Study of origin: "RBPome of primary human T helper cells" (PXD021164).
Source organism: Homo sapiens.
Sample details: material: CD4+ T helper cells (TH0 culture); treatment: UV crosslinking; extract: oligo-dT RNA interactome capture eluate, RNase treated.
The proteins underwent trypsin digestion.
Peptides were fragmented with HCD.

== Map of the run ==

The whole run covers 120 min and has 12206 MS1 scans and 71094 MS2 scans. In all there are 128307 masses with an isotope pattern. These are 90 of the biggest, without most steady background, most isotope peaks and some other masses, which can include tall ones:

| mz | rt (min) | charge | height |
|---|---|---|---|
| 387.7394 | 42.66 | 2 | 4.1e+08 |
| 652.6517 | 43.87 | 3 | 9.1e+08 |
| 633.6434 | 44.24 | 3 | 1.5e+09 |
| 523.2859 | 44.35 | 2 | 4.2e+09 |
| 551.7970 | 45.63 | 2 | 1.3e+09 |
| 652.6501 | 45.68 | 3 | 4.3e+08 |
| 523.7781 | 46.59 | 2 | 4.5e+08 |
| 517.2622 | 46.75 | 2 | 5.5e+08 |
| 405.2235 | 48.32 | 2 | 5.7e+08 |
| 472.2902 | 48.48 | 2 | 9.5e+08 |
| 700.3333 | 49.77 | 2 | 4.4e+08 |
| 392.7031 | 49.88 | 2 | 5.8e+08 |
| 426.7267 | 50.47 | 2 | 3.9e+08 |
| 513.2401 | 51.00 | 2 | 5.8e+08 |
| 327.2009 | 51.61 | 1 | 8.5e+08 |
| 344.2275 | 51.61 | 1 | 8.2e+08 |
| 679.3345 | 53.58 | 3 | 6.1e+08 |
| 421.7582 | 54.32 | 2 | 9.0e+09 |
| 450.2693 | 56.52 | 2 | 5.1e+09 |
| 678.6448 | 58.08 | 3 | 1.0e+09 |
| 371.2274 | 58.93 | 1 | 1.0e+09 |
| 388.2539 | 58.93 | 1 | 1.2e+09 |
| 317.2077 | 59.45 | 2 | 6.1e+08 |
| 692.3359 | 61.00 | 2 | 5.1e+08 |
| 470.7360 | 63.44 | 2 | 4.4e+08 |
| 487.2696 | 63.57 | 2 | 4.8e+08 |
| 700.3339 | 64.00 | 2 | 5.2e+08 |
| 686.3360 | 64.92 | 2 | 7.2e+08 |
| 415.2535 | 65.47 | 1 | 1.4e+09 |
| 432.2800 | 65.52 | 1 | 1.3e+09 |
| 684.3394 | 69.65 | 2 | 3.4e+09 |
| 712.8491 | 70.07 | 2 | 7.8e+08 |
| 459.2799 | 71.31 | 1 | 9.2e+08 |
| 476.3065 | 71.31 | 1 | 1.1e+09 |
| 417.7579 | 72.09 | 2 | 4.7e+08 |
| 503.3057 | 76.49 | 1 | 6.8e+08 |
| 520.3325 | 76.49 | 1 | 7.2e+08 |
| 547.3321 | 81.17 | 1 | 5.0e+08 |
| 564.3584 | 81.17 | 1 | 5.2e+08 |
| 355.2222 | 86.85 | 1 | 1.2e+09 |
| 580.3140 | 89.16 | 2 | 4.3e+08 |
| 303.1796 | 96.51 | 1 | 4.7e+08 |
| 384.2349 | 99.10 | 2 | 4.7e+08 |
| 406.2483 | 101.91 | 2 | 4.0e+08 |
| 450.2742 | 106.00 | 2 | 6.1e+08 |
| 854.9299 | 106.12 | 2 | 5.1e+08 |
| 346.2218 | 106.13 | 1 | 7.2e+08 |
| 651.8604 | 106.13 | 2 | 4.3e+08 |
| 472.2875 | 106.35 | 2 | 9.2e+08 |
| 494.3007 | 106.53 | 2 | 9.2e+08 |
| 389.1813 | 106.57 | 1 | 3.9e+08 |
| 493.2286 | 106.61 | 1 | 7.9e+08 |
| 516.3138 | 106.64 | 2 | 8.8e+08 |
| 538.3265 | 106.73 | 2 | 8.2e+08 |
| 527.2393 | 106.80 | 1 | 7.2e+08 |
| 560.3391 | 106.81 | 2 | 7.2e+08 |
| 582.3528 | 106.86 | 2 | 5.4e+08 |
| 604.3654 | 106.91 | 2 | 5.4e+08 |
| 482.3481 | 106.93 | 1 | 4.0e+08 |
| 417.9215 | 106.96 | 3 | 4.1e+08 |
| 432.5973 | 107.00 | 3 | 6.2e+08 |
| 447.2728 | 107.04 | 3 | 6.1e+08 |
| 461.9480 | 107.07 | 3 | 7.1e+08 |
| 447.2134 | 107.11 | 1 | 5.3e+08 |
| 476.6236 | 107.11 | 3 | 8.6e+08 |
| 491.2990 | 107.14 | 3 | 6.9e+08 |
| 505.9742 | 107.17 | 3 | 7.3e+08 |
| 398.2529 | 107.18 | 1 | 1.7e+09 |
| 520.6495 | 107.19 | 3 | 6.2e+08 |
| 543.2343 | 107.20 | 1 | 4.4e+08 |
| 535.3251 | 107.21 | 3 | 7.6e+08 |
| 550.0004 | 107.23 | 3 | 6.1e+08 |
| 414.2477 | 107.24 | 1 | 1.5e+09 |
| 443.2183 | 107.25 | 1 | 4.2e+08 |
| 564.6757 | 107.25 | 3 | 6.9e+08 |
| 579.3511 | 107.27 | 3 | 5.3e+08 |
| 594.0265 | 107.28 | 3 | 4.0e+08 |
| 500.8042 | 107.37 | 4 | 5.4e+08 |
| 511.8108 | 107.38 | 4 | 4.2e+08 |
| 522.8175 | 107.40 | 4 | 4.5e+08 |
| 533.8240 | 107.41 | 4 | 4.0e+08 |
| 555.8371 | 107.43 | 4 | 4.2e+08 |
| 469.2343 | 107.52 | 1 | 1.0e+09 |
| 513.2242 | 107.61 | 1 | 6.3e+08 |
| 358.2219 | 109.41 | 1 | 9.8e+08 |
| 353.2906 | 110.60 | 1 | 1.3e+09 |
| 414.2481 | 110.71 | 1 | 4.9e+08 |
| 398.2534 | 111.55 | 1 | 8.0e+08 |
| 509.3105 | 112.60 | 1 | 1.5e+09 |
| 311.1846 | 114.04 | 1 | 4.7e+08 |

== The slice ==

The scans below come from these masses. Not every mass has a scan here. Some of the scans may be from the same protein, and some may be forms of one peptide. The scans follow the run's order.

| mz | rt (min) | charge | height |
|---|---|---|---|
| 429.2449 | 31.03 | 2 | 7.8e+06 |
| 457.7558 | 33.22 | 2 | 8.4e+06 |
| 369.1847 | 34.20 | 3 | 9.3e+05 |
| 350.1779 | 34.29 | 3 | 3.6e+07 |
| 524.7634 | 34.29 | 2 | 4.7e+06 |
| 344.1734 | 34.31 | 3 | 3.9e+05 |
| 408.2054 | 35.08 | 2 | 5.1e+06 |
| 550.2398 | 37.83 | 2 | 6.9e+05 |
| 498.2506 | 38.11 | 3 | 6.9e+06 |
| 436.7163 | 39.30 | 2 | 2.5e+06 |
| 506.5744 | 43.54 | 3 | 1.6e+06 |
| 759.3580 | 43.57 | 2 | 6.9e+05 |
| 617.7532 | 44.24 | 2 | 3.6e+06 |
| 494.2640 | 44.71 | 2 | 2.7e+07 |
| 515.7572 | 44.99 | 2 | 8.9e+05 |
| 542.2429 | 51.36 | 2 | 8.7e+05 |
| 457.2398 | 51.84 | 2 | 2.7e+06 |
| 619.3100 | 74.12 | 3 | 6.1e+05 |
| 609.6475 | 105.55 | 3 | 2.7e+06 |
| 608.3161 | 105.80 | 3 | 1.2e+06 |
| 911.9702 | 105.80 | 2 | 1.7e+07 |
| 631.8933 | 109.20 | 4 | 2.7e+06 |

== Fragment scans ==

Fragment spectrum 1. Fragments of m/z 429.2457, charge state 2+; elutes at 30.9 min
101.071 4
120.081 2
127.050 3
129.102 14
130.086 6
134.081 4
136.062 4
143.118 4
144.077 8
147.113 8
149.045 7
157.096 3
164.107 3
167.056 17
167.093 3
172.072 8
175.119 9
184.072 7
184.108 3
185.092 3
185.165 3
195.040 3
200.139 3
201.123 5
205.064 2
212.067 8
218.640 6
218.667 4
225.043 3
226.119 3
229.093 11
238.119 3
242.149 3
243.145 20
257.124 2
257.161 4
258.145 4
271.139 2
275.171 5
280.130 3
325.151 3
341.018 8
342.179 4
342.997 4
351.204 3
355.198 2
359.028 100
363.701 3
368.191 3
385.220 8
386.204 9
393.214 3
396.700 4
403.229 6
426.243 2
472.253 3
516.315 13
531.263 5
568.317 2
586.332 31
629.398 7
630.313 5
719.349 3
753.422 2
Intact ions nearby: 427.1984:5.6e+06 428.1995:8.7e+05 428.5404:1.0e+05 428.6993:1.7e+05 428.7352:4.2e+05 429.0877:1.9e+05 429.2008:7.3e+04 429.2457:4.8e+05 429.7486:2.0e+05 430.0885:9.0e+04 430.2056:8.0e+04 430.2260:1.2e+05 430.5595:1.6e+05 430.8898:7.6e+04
Peptide call: NNLIQQK (almost certain)
Protein: Muscleblind-like protein 1 (MBNL1, Q9NR56) (or a close relative)
Ions assigned: 129.10 -> y1-H2O, 516.32 -> y4, 229.09 -> b2, 386.20 -> y3-NH3, 147.11 -> y1, 212.07 -> b2-NH3, 385.22 -> y3-H2O, 629.40 -> y5, 130.09 -> y1-NH3, 403.23 -> y3, 275.17 -> y2, 101.07 -> imm Q, 257.16 -> y2-H2O, 342.18 -> b3, 258.15 -> y2-NH3, 325.15 -> b3-NH3

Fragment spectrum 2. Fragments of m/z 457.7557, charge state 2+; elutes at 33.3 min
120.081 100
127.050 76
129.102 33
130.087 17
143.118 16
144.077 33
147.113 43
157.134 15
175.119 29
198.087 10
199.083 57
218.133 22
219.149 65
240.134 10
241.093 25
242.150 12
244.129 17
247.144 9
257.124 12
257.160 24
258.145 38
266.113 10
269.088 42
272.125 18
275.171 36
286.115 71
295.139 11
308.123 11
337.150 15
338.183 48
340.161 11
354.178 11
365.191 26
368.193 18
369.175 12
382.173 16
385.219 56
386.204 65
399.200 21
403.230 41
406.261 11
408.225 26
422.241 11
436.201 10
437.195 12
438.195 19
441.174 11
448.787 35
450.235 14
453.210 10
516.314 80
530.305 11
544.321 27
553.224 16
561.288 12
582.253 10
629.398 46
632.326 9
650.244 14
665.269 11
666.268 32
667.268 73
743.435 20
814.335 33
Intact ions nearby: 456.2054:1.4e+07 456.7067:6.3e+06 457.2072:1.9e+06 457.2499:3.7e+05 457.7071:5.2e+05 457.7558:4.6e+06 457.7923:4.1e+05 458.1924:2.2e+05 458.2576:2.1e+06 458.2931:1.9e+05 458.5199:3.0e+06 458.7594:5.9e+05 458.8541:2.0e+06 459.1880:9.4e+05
Compared with scan 1, this peptide measures about 57.02 Da heavier. Recurring here: scan 1's y1, y2, y3, y4 and y5. Shifted by that mass: scan 1's b2 to 286.12, b3 to 399.20.
Peptide call: (+57.02)-NNLIQQK (more likely than not)
Protein: Muscleblind-like protein 1 (MBNL1, Q9NR56) (or a close relative), if the peptide is right
Ions assigned: 516.31 -> y4, 286.12 -> b2, 386.20 -> y3-NH3, 385.22 -> y3-H2O, 629.40 -> y5, 147.11 -> y1, 269.09 -> b2-NH3, 403.23 -> y3, 258.15 -> y2-NH3, 275.17 -> y2, 144.08 -> a1, 129.10 -> y1-H2O, 257.16 -> y2-H2O, 399.20 -> b3, 743.44 -> y6, 130.09 -> y1-NH3, 382.17 -> b3-NH3

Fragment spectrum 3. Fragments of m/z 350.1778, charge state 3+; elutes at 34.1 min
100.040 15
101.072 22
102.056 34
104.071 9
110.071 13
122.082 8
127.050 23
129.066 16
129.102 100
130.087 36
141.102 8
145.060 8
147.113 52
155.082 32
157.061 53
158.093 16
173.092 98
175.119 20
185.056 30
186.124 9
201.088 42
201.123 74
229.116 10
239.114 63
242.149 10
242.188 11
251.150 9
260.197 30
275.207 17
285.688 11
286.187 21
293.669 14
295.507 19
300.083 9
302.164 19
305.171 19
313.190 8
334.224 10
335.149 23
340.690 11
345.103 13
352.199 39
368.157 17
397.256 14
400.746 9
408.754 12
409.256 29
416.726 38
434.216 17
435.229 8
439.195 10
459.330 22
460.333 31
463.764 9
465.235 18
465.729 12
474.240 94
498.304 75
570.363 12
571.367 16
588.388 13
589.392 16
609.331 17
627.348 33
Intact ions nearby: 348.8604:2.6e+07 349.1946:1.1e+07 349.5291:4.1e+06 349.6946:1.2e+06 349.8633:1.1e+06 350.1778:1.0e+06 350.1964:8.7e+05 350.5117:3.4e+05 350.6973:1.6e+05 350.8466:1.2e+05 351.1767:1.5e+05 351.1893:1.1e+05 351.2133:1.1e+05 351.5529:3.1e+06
Peptide call: TDRLEVC(+57.02)R (highly likely)
Protein: Muscleblind-like protein 1 (MBNL1, Q9NR56)
Ions assigned: 474.24 -> y7++, 416.73 -> y6++, 102.06 -> imm E, 335.15 -> y2, 175.12 -> y1, 465.24 -> y7-H2O++, 434.22 -> y3, 158.09 -> y1-NH3, 465.73 -> y7-NH3++

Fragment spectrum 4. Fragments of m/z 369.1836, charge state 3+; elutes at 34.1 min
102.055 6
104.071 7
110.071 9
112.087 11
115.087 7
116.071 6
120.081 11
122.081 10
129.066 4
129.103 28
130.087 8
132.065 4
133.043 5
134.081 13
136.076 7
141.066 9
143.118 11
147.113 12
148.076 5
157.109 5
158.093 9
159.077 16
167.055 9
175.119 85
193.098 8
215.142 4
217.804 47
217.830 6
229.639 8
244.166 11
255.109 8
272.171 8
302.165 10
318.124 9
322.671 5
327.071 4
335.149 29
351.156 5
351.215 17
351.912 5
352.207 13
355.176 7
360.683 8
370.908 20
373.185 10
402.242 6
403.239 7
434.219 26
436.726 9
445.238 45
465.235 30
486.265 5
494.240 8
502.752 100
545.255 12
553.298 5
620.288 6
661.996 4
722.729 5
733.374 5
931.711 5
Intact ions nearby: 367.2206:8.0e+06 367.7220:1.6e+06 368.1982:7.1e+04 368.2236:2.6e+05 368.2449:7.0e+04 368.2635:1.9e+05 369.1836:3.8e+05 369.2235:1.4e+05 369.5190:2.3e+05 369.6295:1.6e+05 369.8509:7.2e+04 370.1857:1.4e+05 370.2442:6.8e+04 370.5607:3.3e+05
Against scan 3, this peptide measures about 57.02 Da heavier. Recurring here: scan 3's y1, y2 and y3. Shifted by that mass, divided by the ion's charge: that scan's y6++ to 445.24, y7++ to 502.75.
Peptide call: TDRLE(+57.02)VC(+57.02)R (highly likely)
Protein: Muscleblind-like protein 1 (MBNL1, Q9NR56)
Ions assigned: 502.75 -> y7++, 175.12 -> y1, 445.24 -> y6++, 335.15 -> y2, 434.22 -> y3, 112.09 -> imm R-NH3, 373.19 -> b3, 436.73 -> y6-NH3++, 318.12 -> y2-NH3, 158.09 -> y1-NH3, 494.24 -> y7-NH3++, 355.18 -> b3-H2O, 620.29 -> y4, 733.37 -> y5, 486.27 -> b4, 133.04 -> imm C(cam), 157.11 -> y1-H2O

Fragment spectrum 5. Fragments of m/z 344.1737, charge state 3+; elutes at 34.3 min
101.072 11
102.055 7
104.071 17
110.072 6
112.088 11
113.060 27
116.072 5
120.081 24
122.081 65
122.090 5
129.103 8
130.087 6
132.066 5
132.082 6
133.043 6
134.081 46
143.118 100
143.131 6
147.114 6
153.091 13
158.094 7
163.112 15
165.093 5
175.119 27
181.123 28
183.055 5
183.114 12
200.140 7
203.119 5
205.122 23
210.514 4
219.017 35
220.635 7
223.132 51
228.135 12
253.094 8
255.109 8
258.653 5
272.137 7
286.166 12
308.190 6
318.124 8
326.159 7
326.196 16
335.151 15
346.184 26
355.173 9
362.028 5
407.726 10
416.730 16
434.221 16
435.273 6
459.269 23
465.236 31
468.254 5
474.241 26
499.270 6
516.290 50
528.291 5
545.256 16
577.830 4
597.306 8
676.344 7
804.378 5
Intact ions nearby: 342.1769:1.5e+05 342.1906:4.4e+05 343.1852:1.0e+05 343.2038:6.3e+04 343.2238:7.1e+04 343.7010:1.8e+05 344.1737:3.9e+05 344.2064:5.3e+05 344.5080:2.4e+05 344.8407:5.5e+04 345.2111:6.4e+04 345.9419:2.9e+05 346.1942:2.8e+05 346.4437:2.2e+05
Compared with scan 3, the neutral mass is about 18.01 Da lighter. Recurring here: scan 3's y1, y2, y3 and y6++. Shifted by that mass, divided by the ion's charge: scan 3's y7++ to 465.24.
Peptide call: TD(-18.01)RLEVC(+57.02)R (about even) / T(-18.01)DRLEVC(+57.02)R (less likely)
Too few site-determining ions to place the modification firmly.
Protein: Muscleblind-like protein 1 (MBNL1, Q9NR56)
Ions assigned (top candidate): 465.24 -> y7++, 175.12 -> y1, 545.26 -> y4-H2O, 416.73 -> y6++, 434.22 -> y3, 335.15 -> y2, 112.09 -> imm R-NH3, 407.73 -> y6-H2O++, 355.17 -> b3, 597.31 -> b5, 318.12 -> y2-NH3, 102.06 -> imm E, 676.34 -> y5, 158.09 -> y1-NH3, 133.04 -> imm C(cam), 468.25 -> b4

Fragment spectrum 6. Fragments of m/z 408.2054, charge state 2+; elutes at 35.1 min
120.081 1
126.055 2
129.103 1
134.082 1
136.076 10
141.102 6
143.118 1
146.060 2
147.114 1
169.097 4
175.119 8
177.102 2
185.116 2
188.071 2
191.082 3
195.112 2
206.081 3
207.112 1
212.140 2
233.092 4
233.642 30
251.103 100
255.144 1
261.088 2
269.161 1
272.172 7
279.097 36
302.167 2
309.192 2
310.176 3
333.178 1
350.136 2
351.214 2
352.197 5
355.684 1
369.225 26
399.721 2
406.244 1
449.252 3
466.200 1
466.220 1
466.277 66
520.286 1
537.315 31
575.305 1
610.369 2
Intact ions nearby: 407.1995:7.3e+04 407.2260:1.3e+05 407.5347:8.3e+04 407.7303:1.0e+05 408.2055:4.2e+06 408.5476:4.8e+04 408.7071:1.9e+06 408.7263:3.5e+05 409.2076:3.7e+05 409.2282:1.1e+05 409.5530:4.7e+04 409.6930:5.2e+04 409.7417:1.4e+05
Peptide call: DYAPPPR (almost certain)
Protein: RNA-binding motif protein, X chromosome (RBMX, P38159) (or a close relative)
Ions assigned: 251.10 -> a2, 466.28 -> y4, 279.10 -> b2, 537.32 -> y5, 233.64 -> y4++, 369.23 -> y3, 136.08 -> imm Y, 175.12 -> y1, 272.17 -> y2, 141.10 -> int AP-CO, 352.20 -> y3-NH3, 169.10 -> int AP, 449.25 -> y4-NH3, 350.14 -> b3, 261.09 -> b2-H2O, 195.11 -> int PP, 351.21 -> y3-H2O, 255.14 -> y2-NH3, 269.16 -> y5++, 520.29 -> y5-NH3

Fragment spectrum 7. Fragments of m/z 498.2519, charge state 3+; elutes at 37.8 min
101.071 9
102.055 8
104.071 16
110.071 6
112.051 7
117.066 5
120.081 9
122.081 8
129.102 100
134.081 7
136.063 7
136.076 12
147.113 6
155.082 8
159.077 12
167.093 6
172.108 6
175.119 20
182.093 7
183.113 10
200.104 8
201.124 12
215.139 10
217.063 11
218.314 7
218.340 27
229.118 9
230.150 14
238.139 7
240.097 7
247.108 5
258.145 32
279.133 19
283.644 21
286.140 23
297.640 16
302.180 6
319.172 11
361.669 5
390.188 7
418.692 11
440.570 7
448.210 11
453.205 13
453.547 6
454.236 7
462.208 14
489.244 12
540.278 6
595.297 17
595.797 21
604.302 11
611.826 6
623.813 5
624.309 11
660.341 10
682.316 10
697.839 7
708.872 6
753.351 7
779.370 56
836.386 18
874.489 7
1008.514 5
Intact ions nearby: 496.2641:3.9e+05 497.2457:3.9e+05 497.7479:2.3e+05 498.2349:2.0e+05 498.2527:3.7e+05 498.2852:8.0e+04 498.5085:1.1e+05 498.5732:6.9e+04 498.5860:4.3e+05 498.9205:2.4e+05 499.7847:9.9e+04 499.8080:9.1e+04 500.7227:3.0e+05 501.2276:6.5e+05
Peptide call: VE(+57.02)QATKPSFESGR (about even) / (+57.02)-VEQATKPSFESGR (less likely)
Too few site-determining ions to place the modification firmly.
Protein: RNA-binding motif protein, X chromosome (RBMX, P38159), if the peptide is right
Ions assigned (top candidate): 779.37 -> y7, 258.15 -> a2, 286.14 -> b2, 595.80 -> y11-NH3++, 175.12 -> y1, 595.30 -> y11-H2O++, 604.30 -> y11++, 448.21 -> y4, 319.17 -> y3, 682.32 -> y6, 120.08 -> imm F, 101.07 -> imm Q, 102.06 -> imm E, 454.24 -> y8++, 390.19 -> y7++, 540.28 -> y10++, 1008.51 -> y9

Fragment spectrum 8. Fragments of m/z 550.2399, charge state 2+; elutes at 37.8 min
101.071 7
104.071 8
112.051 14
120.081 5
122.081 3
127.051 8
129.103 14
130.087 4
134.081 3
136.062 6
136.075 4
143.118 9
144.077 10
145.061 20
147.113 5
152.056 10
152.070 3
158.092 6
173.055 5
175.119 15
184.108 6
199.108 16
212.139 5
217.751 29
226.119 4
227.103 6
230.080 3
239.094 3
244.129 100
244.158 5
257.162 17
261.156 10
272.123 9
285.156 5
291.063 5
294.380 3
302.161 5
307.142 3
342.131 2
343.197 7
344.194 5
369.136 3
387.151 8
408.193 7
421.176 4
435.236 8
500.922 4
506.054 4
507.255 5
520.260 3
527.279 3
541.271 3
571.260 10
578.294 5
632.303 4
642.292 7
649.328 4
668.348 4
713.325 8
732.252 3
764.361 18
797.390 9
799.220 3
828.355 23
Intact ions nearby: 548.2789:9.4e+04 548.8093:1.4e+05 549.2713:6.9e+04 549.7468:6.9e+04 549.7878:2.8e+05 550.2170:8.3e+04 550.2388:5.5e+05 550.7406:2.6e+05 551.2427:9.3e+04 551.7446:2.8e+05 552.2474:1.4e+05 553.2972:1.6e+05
Peptide call: (+57.02)-DVDAAYM(+15.99)NK (more likely than not) / D(+57.02)VDAAYM(+15.99)NK (less likely)
Too few site-determining ions to place the modification firmly.
Protein: Keratin, type II cytoskeletal 6B (KRT6B, P04259) (or a close relative), a common contaminant
Ions assigned (top candidate): 244.13 -> a2, 828.36 -> y7, 145.06 -> a1, 764.36 -> y7-CH4SO, 129.10 -> y1-H2O, 261.16 -> y2, 272.12 -> b2, 713.33 -> y6, 387.15 -> b3, 642.29 -> y5, 408.19 -> y3, 147.11 -> y1, 578.29 -> y5-CH4SO, 344.19 -> y3-CH4SO, 507.26 -> y4-CH4SO, 173.06 -> b1, 130.09 -> y1-NH3, 649.33 -> y6-CH4SO, 136.08 -> imm Y

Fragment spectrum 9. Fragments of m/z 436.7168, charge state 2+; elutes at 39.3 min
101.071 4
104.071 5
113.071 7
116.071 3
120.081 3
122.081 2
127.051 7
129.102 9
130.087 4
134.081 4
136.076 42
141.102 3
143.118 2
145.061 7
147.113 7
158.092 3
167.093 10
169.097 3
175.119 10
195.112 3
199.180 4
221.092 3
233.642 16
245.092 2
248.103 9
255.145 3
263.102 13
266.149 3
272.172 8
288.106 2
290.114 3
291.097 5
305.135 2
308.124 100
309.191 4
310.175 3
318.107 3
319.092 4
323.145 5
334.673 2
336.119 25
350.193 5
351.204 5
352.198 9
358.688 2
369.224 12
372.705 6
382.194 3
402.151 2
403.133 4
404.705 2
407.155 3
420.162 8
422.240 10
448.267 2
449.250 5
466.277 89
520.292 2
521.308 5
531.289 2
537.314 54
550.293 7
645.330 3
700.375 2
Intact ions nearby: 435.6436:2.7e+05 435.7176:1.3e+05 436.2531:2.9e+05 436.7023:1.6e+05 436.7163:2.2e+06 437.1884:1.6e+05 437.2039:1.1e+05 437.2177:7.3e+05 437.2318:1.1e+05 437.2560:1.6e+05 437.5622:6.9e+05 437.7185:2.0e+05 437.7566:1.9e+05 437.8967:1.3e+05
Peptide call: D(+57.02)YAPPPR (about even) / (+57.02)-DYAPPPR (about even)
Too few site-determining ions to place the modification firmly.
Protein: RNA-binding motif protein, X chromosome (RBMX, P38159) (or a close relative)
Ions assigned (top candidate): 308.12 -> a2, 466.28 -> y4, 537.31 -> y5, 136.08 -> imm Y, 336.12 -> b2, 233.64 -> y4++, 369.22 -> y3, 175.12 -> y1, 352.20 -> y3-NH3, 272.17 -> y2, 145.06 -> a1, 449.25 -> y4-NH3, 318.11 -> b2-H2O, 255.15 -> y2-NH3, 266.15 -> int APP, 407.16 -> b3, 141.10 -> int AP-CO, 158.09 -> y1-NH3, 195.11 -> int PP, 169.10 -> int AP, 448.27 -> y4-H2O, 700.38 -> y6, 520.29 -> y5-NH3

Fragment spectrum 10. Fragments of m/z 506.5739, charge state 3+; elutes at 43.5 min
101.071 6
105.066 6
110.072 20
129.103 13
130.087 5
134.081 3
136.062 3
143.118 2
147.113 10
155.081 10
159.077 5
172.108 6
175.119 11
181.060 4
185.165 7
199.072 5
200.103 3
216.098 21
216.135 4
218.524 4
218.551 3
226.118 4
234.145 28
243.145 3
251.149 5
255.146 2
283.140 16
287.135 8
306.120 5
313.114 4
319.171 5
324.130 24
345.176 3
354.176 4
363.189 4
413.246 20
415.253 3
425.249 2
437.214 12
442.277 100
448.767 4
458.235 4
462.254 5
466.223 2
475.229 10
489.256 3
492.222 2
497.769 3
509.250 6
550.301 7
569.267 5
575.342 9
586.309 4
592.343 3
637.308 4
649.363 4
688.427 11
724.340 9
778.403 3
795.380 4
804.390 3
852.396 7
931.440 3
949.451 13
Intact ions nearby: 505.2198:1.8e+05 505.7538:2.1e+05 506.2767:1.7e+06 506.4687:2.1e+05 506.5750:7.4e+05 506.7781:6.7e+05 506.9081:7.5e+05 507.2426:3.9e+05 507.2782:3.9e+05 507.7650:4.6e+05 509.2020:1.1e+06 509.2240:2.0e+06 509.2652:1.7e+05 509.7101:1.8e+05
Peptide call: SQAPGQPGASQW(+3.99)GSR (highly likely)
Protein: DAZ-associated protein 1 (DAZAP1, Q96EP5)
Ions assigned: 216.10 -> b2, 283.14 -> int PGQ, 949.45 -> y9, 437.21 -> int PGQPG, 175.12 -> y1, 475.23 -> y9++, 724.34 -> y6, 287.14 -> b3, 852.40 -> y8, 101.07 -> imm Q, 509.25 -> y4, 569.27 -> b6, 319.17 -> y3, 199.07 -> b2-NH3, 795.38 -> y7, 354.18 -> int QAPG, 226.12 -> int APG, 637.31 -> y5, 931.44 -> y9-H2O, 466.22 -> y9-H2O++, 492.22 -> y4-NH3

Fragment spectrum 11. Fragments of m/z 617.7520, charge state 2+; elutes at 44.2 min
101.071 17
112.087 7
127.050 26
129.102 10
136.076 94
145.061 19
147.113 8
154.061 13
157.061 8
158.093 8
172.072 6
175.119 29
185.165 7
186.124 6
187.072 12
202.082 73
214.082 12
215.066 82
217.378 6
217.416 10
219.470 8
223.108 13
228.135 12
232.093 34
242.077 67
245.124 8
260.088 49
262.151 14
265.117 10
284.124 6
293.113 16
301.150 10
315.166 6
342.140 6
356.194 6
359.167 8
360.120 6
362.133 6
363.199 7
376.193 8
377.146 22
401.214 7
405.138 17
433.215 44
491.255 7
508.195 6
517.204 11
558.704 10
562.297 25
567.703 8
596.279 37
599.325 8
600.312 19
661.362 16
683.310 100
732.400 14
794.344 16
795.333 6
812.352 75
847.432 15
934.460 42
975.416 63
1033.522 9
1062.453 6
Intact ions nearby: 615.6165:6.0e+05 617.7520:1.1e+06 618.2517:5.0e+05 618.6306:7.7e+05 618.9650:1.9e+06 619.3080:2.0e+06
Peptide call: (+57.02)-DSYESYGNSR (more likely than not) / D(+57.02)SYESYGNSR (less likely)
Too few site-determining ions to place the modification firmly.
Protein: RNA-binding motif protein, X chromosome (RBMX, P38159) (or a close relative)
Ions assigned (top candidate): 683.31 -> y6, 136.08 -> imm Y, 812.35 -> y7, 202.08 -> int NS, 242.08 -> b2-H2O, 975.42 -> y8, 260.09 -> b2, 433.22 -> y4, 596.28 -> y5, 232.09 -> a2, 175.12 -> y1, 145.06 -> a1, 405.14 -> b3-H2O, 794.34 -> y7-H2O, 293.11 -> int YE, 262.15 -> y2, 265.12 -> int YE-CO, 359.17 -> y3-NH3, 376.19 -> y3, 158.09 -> y1-NH3, 245.12 -> y2-NH3, 112.09 -> imm R-NH3, 172.07 -> int GN, 795.33 -> y7-NH3, 1062.45 -> y9

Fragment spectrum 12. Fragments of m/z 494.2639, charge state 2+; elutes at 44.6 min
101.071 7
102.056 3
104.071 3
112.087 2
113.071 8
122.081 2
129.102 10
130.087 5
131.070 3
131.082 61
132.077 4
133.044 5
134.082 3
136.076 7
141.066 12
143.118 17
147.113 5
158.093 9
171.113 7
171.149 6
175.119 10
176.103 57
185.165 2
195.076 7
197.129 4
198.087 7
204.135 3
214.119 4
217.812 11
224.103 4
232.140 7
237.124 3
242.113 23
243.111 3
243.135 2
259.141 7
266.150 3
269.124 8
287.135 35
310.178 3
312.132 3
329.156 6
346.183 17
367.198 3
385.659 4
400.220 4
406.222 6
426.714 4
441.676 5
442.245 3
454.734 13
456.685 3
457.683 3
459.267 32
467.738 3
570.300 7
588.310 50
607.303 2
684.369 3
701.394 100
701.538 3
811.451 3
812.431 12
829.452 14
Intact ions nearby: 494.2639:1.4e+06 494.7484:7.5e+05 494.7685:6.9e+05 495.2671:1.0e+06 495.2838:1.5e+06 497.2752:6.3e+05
Peptide call: (+57.02)-TQLEINGR (highly likely)
Protein: Muscleblind-like protein 1 (MBNL1, Q9NR56) (or a close relative)
Ions assigned: 701.39 -> y6, 131.08 -> a1, 588.31 -> y5, 287.14 -> b2, 459.27 -> y4, 346.18 -> y3, 829.45 -> y7, 812.43 -> y7-NH3, 175.12 -> y1, 158.09 -> y1-NH3, 269.12 -> b2-H2O, 259.14 -> a2, 101.07 -> imm Q, 570.30 -> y5-H2O, 232.14 -> y2, 406.22 -> y7-H2O++, 329.16 -> y3-NH3, 400.22 -> b3, 102.06 -> imm E, 684.37 -> y6-NH3, 442.25 -> y4-NH3, 112.09 -> imm R-NH3, 243.14 -> int LE

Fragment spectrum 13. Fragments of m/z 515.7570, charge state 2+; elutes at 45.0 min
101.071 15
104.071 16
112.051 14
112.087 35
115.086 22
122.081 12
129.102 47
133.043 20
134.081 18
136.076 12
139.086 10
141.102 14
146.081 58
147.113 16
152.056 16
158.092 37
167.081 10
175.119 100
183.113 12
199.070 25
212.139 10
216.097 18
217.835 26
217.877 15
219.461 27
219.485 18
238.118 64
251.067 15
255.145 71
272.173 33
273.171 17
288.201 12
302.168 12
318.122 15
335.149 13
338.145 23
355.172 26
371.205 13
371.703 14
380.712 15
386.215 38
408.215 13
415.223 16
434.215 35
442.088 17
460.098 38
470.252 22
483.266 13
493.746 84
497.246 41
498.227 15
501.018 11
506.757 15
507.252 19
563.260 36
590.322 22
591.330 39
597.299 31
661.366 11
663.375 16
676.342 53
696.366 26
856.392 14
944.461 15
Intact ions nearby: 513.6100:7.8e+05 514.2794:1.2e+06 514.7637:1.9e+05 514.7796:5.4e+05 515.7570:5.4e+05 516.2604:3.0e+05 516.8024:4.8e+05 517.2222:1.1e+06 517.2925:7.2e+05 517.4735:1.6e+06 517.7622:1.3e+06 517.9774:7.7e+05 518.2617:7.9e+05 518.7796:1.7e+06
Compared with scan 3, this peptide measures about 18.01 Da lighter. The peaks in common include that scan's y1, y2 and y3.
Peptide call: TD(-18.01)RLEVC(+57.02)R (about even) / T(-18.01)DRLEVC(+57.02)R (less likely)
Too few site-determining ions to place the modification firmly.
Protein: Muscleblind-like protein 1 (MBNL1, Q9NR56)
Ions assigned (top candidate): 175.12 -> y1, 676.34 -> y5, 158.09 -> y1-NH3, 563.26 -> y4, 434.22 -> y3, 112.09 -> imm R-NH3, 597.30 -> b5, 696.37 -> b6, 355.17 -> b3, 199.07 -> b2, 338.15 -> b3-NH3, 133.04 -> imm C(cam), 506.76 -> prec-H2O++, 318.12 -> y2-NH3, 856.39 -> b7, 408.22 -> y6-NH3++, 335.15 -> y2

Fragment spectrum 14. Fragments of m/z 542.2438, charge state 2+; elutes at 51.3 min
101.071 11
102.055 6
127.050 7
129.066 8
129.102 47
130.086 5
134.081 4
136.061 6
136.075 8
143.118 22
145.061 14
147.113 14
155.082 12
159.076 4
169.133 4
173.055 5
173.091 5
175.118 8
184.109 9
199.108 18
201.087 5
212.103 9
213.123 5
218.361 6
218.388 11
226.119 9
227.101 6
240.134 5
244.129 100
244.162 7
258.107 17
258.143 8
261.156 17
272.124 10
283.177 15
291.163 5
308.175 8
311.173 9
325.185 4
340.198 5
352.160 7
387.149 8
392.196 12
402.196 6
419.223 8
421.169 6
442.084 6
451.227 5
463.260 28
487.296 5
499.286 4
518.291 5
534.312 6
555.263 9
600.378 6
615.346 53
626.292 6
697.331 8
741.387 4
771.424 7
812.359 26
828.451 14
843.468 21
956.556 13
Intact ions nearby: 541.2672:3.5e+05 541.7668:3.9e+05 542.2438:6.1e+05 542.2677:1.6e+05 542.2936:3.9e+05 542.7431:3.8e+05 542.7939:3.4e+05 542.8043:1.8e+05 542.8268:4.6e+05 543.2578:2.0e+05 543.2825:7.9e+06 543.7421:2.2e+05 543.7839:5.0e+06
Peptide call: (+57.02)-DVDAAYMNK (more likely than not) / D(+57.02)VDAAYMNK (less likely)
Too few site-determining ions to place the modification firmly.
Protein: Keratin, type II cytoskeletal 6B (KRT6B, P04259) (or a close relative), a common contaminant
Ions assigned (top candidate): 244.13 -> a2, 129.10 -> y1-H2O, 812.36 -> y7, 261.16 -> y2, 258.11 -> int DAA, 145.06 -> a1, 147.11 -> y1, 392.20 -> y3, 272.12 -> b2, 555.26 -> y4, 136.08 -> imm Y, 387.15 -> b3, 697.33 -> y6, 421.17 -> int DAAY, 626.29 -> y5, 173.06 -> b1, 130.09 -> y1-NH3

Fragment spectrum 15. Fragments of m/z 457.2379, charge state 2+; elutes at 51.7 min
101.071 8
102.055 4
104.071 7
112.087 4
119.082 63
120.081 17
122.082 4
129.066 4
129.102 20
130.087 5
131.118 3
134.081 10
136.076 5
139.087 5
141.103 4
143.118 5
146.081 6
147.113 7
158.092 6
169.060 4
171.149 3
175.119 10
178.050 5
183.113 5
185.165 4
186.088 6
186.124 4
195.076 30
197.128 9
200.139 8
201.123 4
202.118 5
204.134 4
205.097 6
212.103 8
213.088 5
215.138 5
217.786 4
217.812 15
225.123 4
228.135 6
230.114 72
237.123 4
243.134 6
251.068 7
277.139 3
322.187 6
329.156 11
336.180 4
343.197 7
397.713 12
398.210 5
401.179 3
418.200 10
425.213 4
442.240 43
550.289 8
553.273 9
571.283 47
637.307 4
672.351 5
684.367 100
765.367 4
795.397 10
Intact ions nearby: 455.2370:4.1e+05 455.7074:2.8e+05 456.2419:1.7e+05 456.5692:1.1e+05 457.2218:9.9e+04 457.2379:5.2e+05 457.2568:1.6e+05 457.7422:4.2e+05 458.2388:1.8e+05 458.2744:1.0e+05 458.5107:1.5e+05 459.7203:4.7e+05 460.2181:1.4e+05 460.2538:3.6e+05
Peptide call: TQLEIN(-17.03)GR (about even)
Protein: Muscleblind-like protein 1 (MBNL1, Q9NR56) (or a close relative), if the peptide is right
Ions assigned: 684.37 -> y6, 230.11 -> b2, 571.28 -> y5, 442.24 -> y4, 397.71 -> y7-H2O++, 329.16 -> y3, 795.40 -> y7-NH3, 175.12 -> y1, 553.27 -> y5-H2O, 212.10 -> b2-H2O, 101.07 -> imm Q, 343.20 -> b3, 243.13 -> int LE, 158.09 -> y1-NH3, 202.12 -> a2, 215.14 -> int LE-CO, 213.09 -> b2-NH3, 425.21 -> y4-NH3, 102.06 -> imm E, 225.12 -> int LE-H2O, 112.09 -> imm R-NH3, 277.14 -> y5-H2O++

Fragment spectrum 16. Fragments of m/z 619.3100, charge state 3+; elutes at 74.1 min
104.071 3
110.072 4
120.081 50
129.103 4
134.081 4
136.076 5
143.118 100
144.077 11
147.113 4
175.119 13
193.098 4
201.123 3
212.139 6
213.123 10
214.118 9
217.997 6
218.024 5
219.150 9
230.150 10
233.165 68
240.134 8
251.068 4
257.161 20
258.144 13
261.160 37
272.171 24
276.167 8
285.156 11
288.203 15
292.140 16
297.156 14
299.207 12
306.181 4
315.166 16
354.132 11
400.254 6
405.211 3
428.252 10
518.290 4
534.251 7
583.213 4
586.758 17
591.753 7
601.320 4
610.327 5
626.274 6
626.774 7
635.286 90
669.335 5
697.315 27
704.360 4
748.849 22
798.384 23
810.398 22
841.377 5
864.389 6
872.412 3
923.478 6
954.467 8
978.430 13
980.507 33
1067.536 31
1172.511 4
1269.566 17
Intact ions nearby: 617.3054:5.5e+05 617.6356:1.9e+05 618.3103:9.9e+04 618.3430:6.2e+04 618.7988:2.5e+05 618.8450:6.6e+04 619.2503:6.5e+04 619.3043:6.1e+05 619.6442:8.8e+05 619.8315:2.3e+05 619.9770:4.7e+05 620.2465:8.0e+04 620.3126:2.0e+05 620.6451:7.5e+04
Peptide call: IFVGGIPH(+57.02)NC(+57.02)GETELR (highly likely)
Protein: DAZ-associated protein 1 (DAZAP1, Q96EP5)
Ions assigned: 635.29 -> y10++, 233.17 -> a2, 120.08 -> imm F, 261.16 -> b2, 798.38 -> y14++, 748.85 -> y13++, 1269.57 -> y10, 586.76 -> y9++, 315.17 -> y5-H2O++, 292.14 -> int PH(+57.02), 288.20 -> y2, 978.43 -> y8, 175.12 -> y1, 214.12 -> int VGG, 626.77 -> y10-NH3++, 626.27 -> y10-H2O++, 864.39 -> y7, 704.36 -> y6, 518.29 -> y4, 110.07 -> imm H, 1172.51 -> y9

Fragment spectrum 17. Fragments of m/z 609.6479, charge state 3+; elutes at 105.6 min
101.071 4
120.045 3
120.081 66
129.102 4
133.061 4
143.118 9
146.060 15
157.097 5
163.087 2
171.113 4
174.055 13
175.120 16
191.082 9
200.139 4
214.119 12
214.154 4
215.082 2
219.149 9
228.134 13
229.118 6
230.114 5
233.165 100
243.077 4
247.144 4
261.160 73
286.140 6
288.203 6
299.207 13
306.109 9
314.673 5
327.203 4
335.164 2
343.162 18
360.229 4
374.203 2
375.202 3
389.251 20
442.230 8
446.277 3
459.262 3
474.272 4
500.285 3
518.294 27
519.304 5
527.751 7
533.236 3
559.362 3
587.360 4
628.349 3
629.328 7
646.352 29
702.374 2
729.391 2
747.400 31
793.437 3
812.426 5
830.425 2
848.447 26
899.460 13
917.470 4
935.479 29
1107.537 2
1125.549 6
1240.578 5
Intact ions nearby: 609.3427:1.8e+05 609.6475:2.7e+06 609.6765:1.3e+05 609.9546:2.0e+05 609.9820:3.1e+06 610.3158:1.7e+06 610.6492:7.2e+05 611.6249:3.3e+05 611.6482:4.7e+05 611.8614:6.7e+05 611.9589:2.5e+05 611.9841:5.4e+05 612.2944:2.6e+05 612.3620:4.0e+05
Peptide call: LFVGGLDW(+3.99)STTQETLR (highly likely)
Protein: DAZ-associated protein 1 (DAZAP1, Q96EP5)
Ions assigned: 233.17 -> a2, 261.16 -> b2, 120.08 -> imm F, 747.40 -> y6, 935.48 -> y8, 646.35 -> y5, 518.29 -> y4, 848.45 -> y7, 389.25 -> y3, 343.16 -> int GGLD, 175.12 -> y1, 228.13 -> int GGL, 214.12 -> int VGG, 306.11 -> int DW(+3.99), 143.12 -> int GL-CO, 219.15 -> int FV-CO, 629.33 -> y5-NH3, 288.20 -> y2, 1125.55 -> y9, 229.12 -> int LD, 286.14 -> int GLD, 314.67 -> y5-H2O++, 157.10 -> int VG, 1240.58 -> y10, 230.11 -> int TQ, 360.23 -> b3, 474.27 -> b5, 327.20 -> int VGGL, 101.07 -> imm Q, 171.11 -> int GL, 587.36 -> b6, 129.10 -> int VG-CO, 917.47 -> y8-H2O, 247.14 -> int FV, 446.28 -> a5, 559.36 -> a6, 500.29 -> y4-H2O, 374.20 -> y6++, 1107.54 -> y9-H2O, 729.39 -> y6-H2O

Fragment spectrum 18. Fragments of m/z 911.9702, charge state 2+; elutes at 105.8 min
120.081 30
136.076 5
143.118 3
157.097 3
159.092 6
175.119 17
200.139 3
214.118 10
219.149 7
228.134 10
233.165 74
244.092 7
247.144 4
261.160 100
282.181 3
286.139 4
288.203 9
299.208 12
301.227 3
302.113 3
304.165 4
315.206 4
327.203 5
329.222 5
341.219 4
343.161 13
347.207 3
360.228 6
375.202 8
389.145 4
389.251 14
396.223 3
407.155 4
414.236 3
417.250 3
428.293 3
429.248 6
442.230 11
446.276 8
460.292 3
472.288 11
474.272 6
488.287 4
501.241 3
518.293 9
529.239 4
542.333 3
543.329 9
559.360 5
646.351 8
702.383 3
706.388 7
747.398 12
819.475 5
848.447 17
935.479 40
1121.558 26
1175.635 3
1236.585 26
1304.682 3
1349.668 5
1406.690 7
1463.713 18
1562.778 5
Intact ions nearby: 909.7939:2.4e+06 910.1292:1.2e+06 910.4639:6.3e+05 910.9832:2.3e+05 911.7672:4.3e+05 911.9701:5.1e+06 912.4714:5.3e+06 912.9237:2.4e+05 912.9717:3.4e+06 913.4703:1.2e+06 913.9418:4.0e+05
Compared with scan 17, the neutral mass is about 4.00 Da lighter. The peaks in common include that scan's y1, y2, y3, y4, y5, y6, y7 and y8. Moved by the same mass: that scan's y9 to 1121.56, y10 to 1236.59.
Peptide call: LFVGGLDWSTTQETLR (almost certain)
Protein: DAZ-associated protein 1 (DAZAP1, Q96EP5)
Ions assigned: 261.16 -> b2, 233.17 -> a2, 935.48 -> y8, 120.08 -> imm F, 1121.56 -> y9, 1236.59 -> y10, 1463.71 -> y13, 848.45 -> y7, 175.12 -> y1, 389.25 -> y3, 343.16 -> int GGLD, 747.40 -> y6, 214.12 -> int VGG, 228.13 -> int GGL, 518.29 -> y4, 288.20 -> y2, 446.28 -> a5, 646.35 -> y5, 219.15 -> int FV-CO, 1406.69 -> y12, 474.27 -> b5, 360.23 -> b3, 159.09 -> imm W, 327.20 -> int VGGL, 1562.78 -> y14, 1349.67 -> y11, 389.15 -> int DWS, 304.17 -> int FVG, 247.14 -> int FV, 286.14 -> int GLD, 157.10 -> int VG, 702.38 -> b7, 417.25 -> b4, 302.11 -> int DW

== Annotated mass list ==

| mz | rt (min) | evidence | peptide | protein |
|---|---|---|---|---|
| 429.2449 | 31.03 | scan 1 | NNLIQQK | MBNL1 (or a close relative) |
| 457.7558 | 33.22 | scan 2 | (+57.02)-NNLIQQK (uncertain) | MBNL1 (or a close relative), if the peptide is right |
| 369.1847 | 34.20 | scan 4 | TDRLE(+57.02)VC(+57.02)R | MBNL1 |
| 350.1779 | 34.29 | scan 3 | TDRLEVC(+57.02)R | MBNL1 |
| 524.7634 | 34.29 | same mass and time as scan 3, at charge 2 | TDRLEVC(+57.02)R | MBNL1 |
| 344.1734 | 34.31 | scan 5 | TD(-18.01)RLEVC(+57.02)R (site uncertain) | MBNL1 |
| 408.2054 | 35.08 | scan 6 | DYAPPPR | RBMX (or a close relative) |
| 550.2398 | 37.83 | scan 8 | (+57.02)-DVDAAYM(+15.99)NK (site uncertain) | KRT6B (or a close relative), a contaminant |
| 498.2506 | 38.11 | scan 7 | VE(+57.02)QATKPSFESGR (only a guess) | RBMX, if the peptide is right |
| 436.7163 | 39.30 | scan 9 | D(+57.02)YAPPPR (site uncertain) | RBMX (or a close relative) |
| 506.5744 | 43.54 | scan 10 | SQAPGQPGASQW(+3.99)GSR | DAZAP1 |
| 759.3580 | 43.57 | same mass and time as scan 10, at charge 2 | SQAPGQPGASQW(+3.99)GSR | DAZAP1 |
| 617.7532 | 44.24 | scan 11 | (+57.02)-DSYESYGNSR (site uncertain) | RBMX (or a close relative) |
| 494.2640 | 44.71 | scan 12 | (+57.02)-TQLEINGR | MBNL1 (or a close relative) |
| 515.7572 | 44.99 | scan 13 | TD(-18.01)RLEVC(+57.02)R (site uncertain) | MBNL1 |
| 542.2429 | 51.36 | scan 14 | (+57.02)-DVDAAYMNK (site uncertain) | KRT6B (or a close relative), a contaminant |
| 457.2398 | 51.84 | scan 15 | TQLEIN(-17.03)GR (only a guess) | MBNL1 (or a close relative), if the peptide is right |
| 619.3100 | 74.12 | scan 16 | IFVGGIPH(+57.02)NC(+57.02)GETELR | DAZAP1 |
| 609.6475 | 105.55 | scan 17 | LFVGGLDW(+3.99)STTQETLR | DAZAP1 |
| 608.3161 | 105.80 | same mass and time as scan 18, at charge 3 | LFVGGLDWSTTQETLR | DAZAP1 |
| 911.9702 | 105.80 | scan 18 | LFVGGLDWSTTQETLR | DAZAP1 |
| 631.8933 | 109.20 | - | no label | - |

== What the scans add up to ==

- Scans 1, 3, 4, 5, 12 and 13: 3 peptides of Muscleblind-like protein 1 (MBNL1, Q9NR56). These scans cover residues 77-91 and 179-186 of its 388 residues. 2 of the peptides could also come from a close relative. Scans 2 and 15 may belong here too.
- Scans 6, 9 and 11: 2 peptides of RNA-binding motif protein, X chromosome (RBMX, P38159). These scans cover residues 233-239 and 283-292 of its 391 residues. Each could also come from a close relative. Scan 7 may belong here too.
- Scans 10, 16, 17 and 18: 3 peptides of DAZ-associated protein 1 (DAZAP1, Q96EP5). These scans cover residues 12-27, 115-130 and 195-209 of its 407 residues.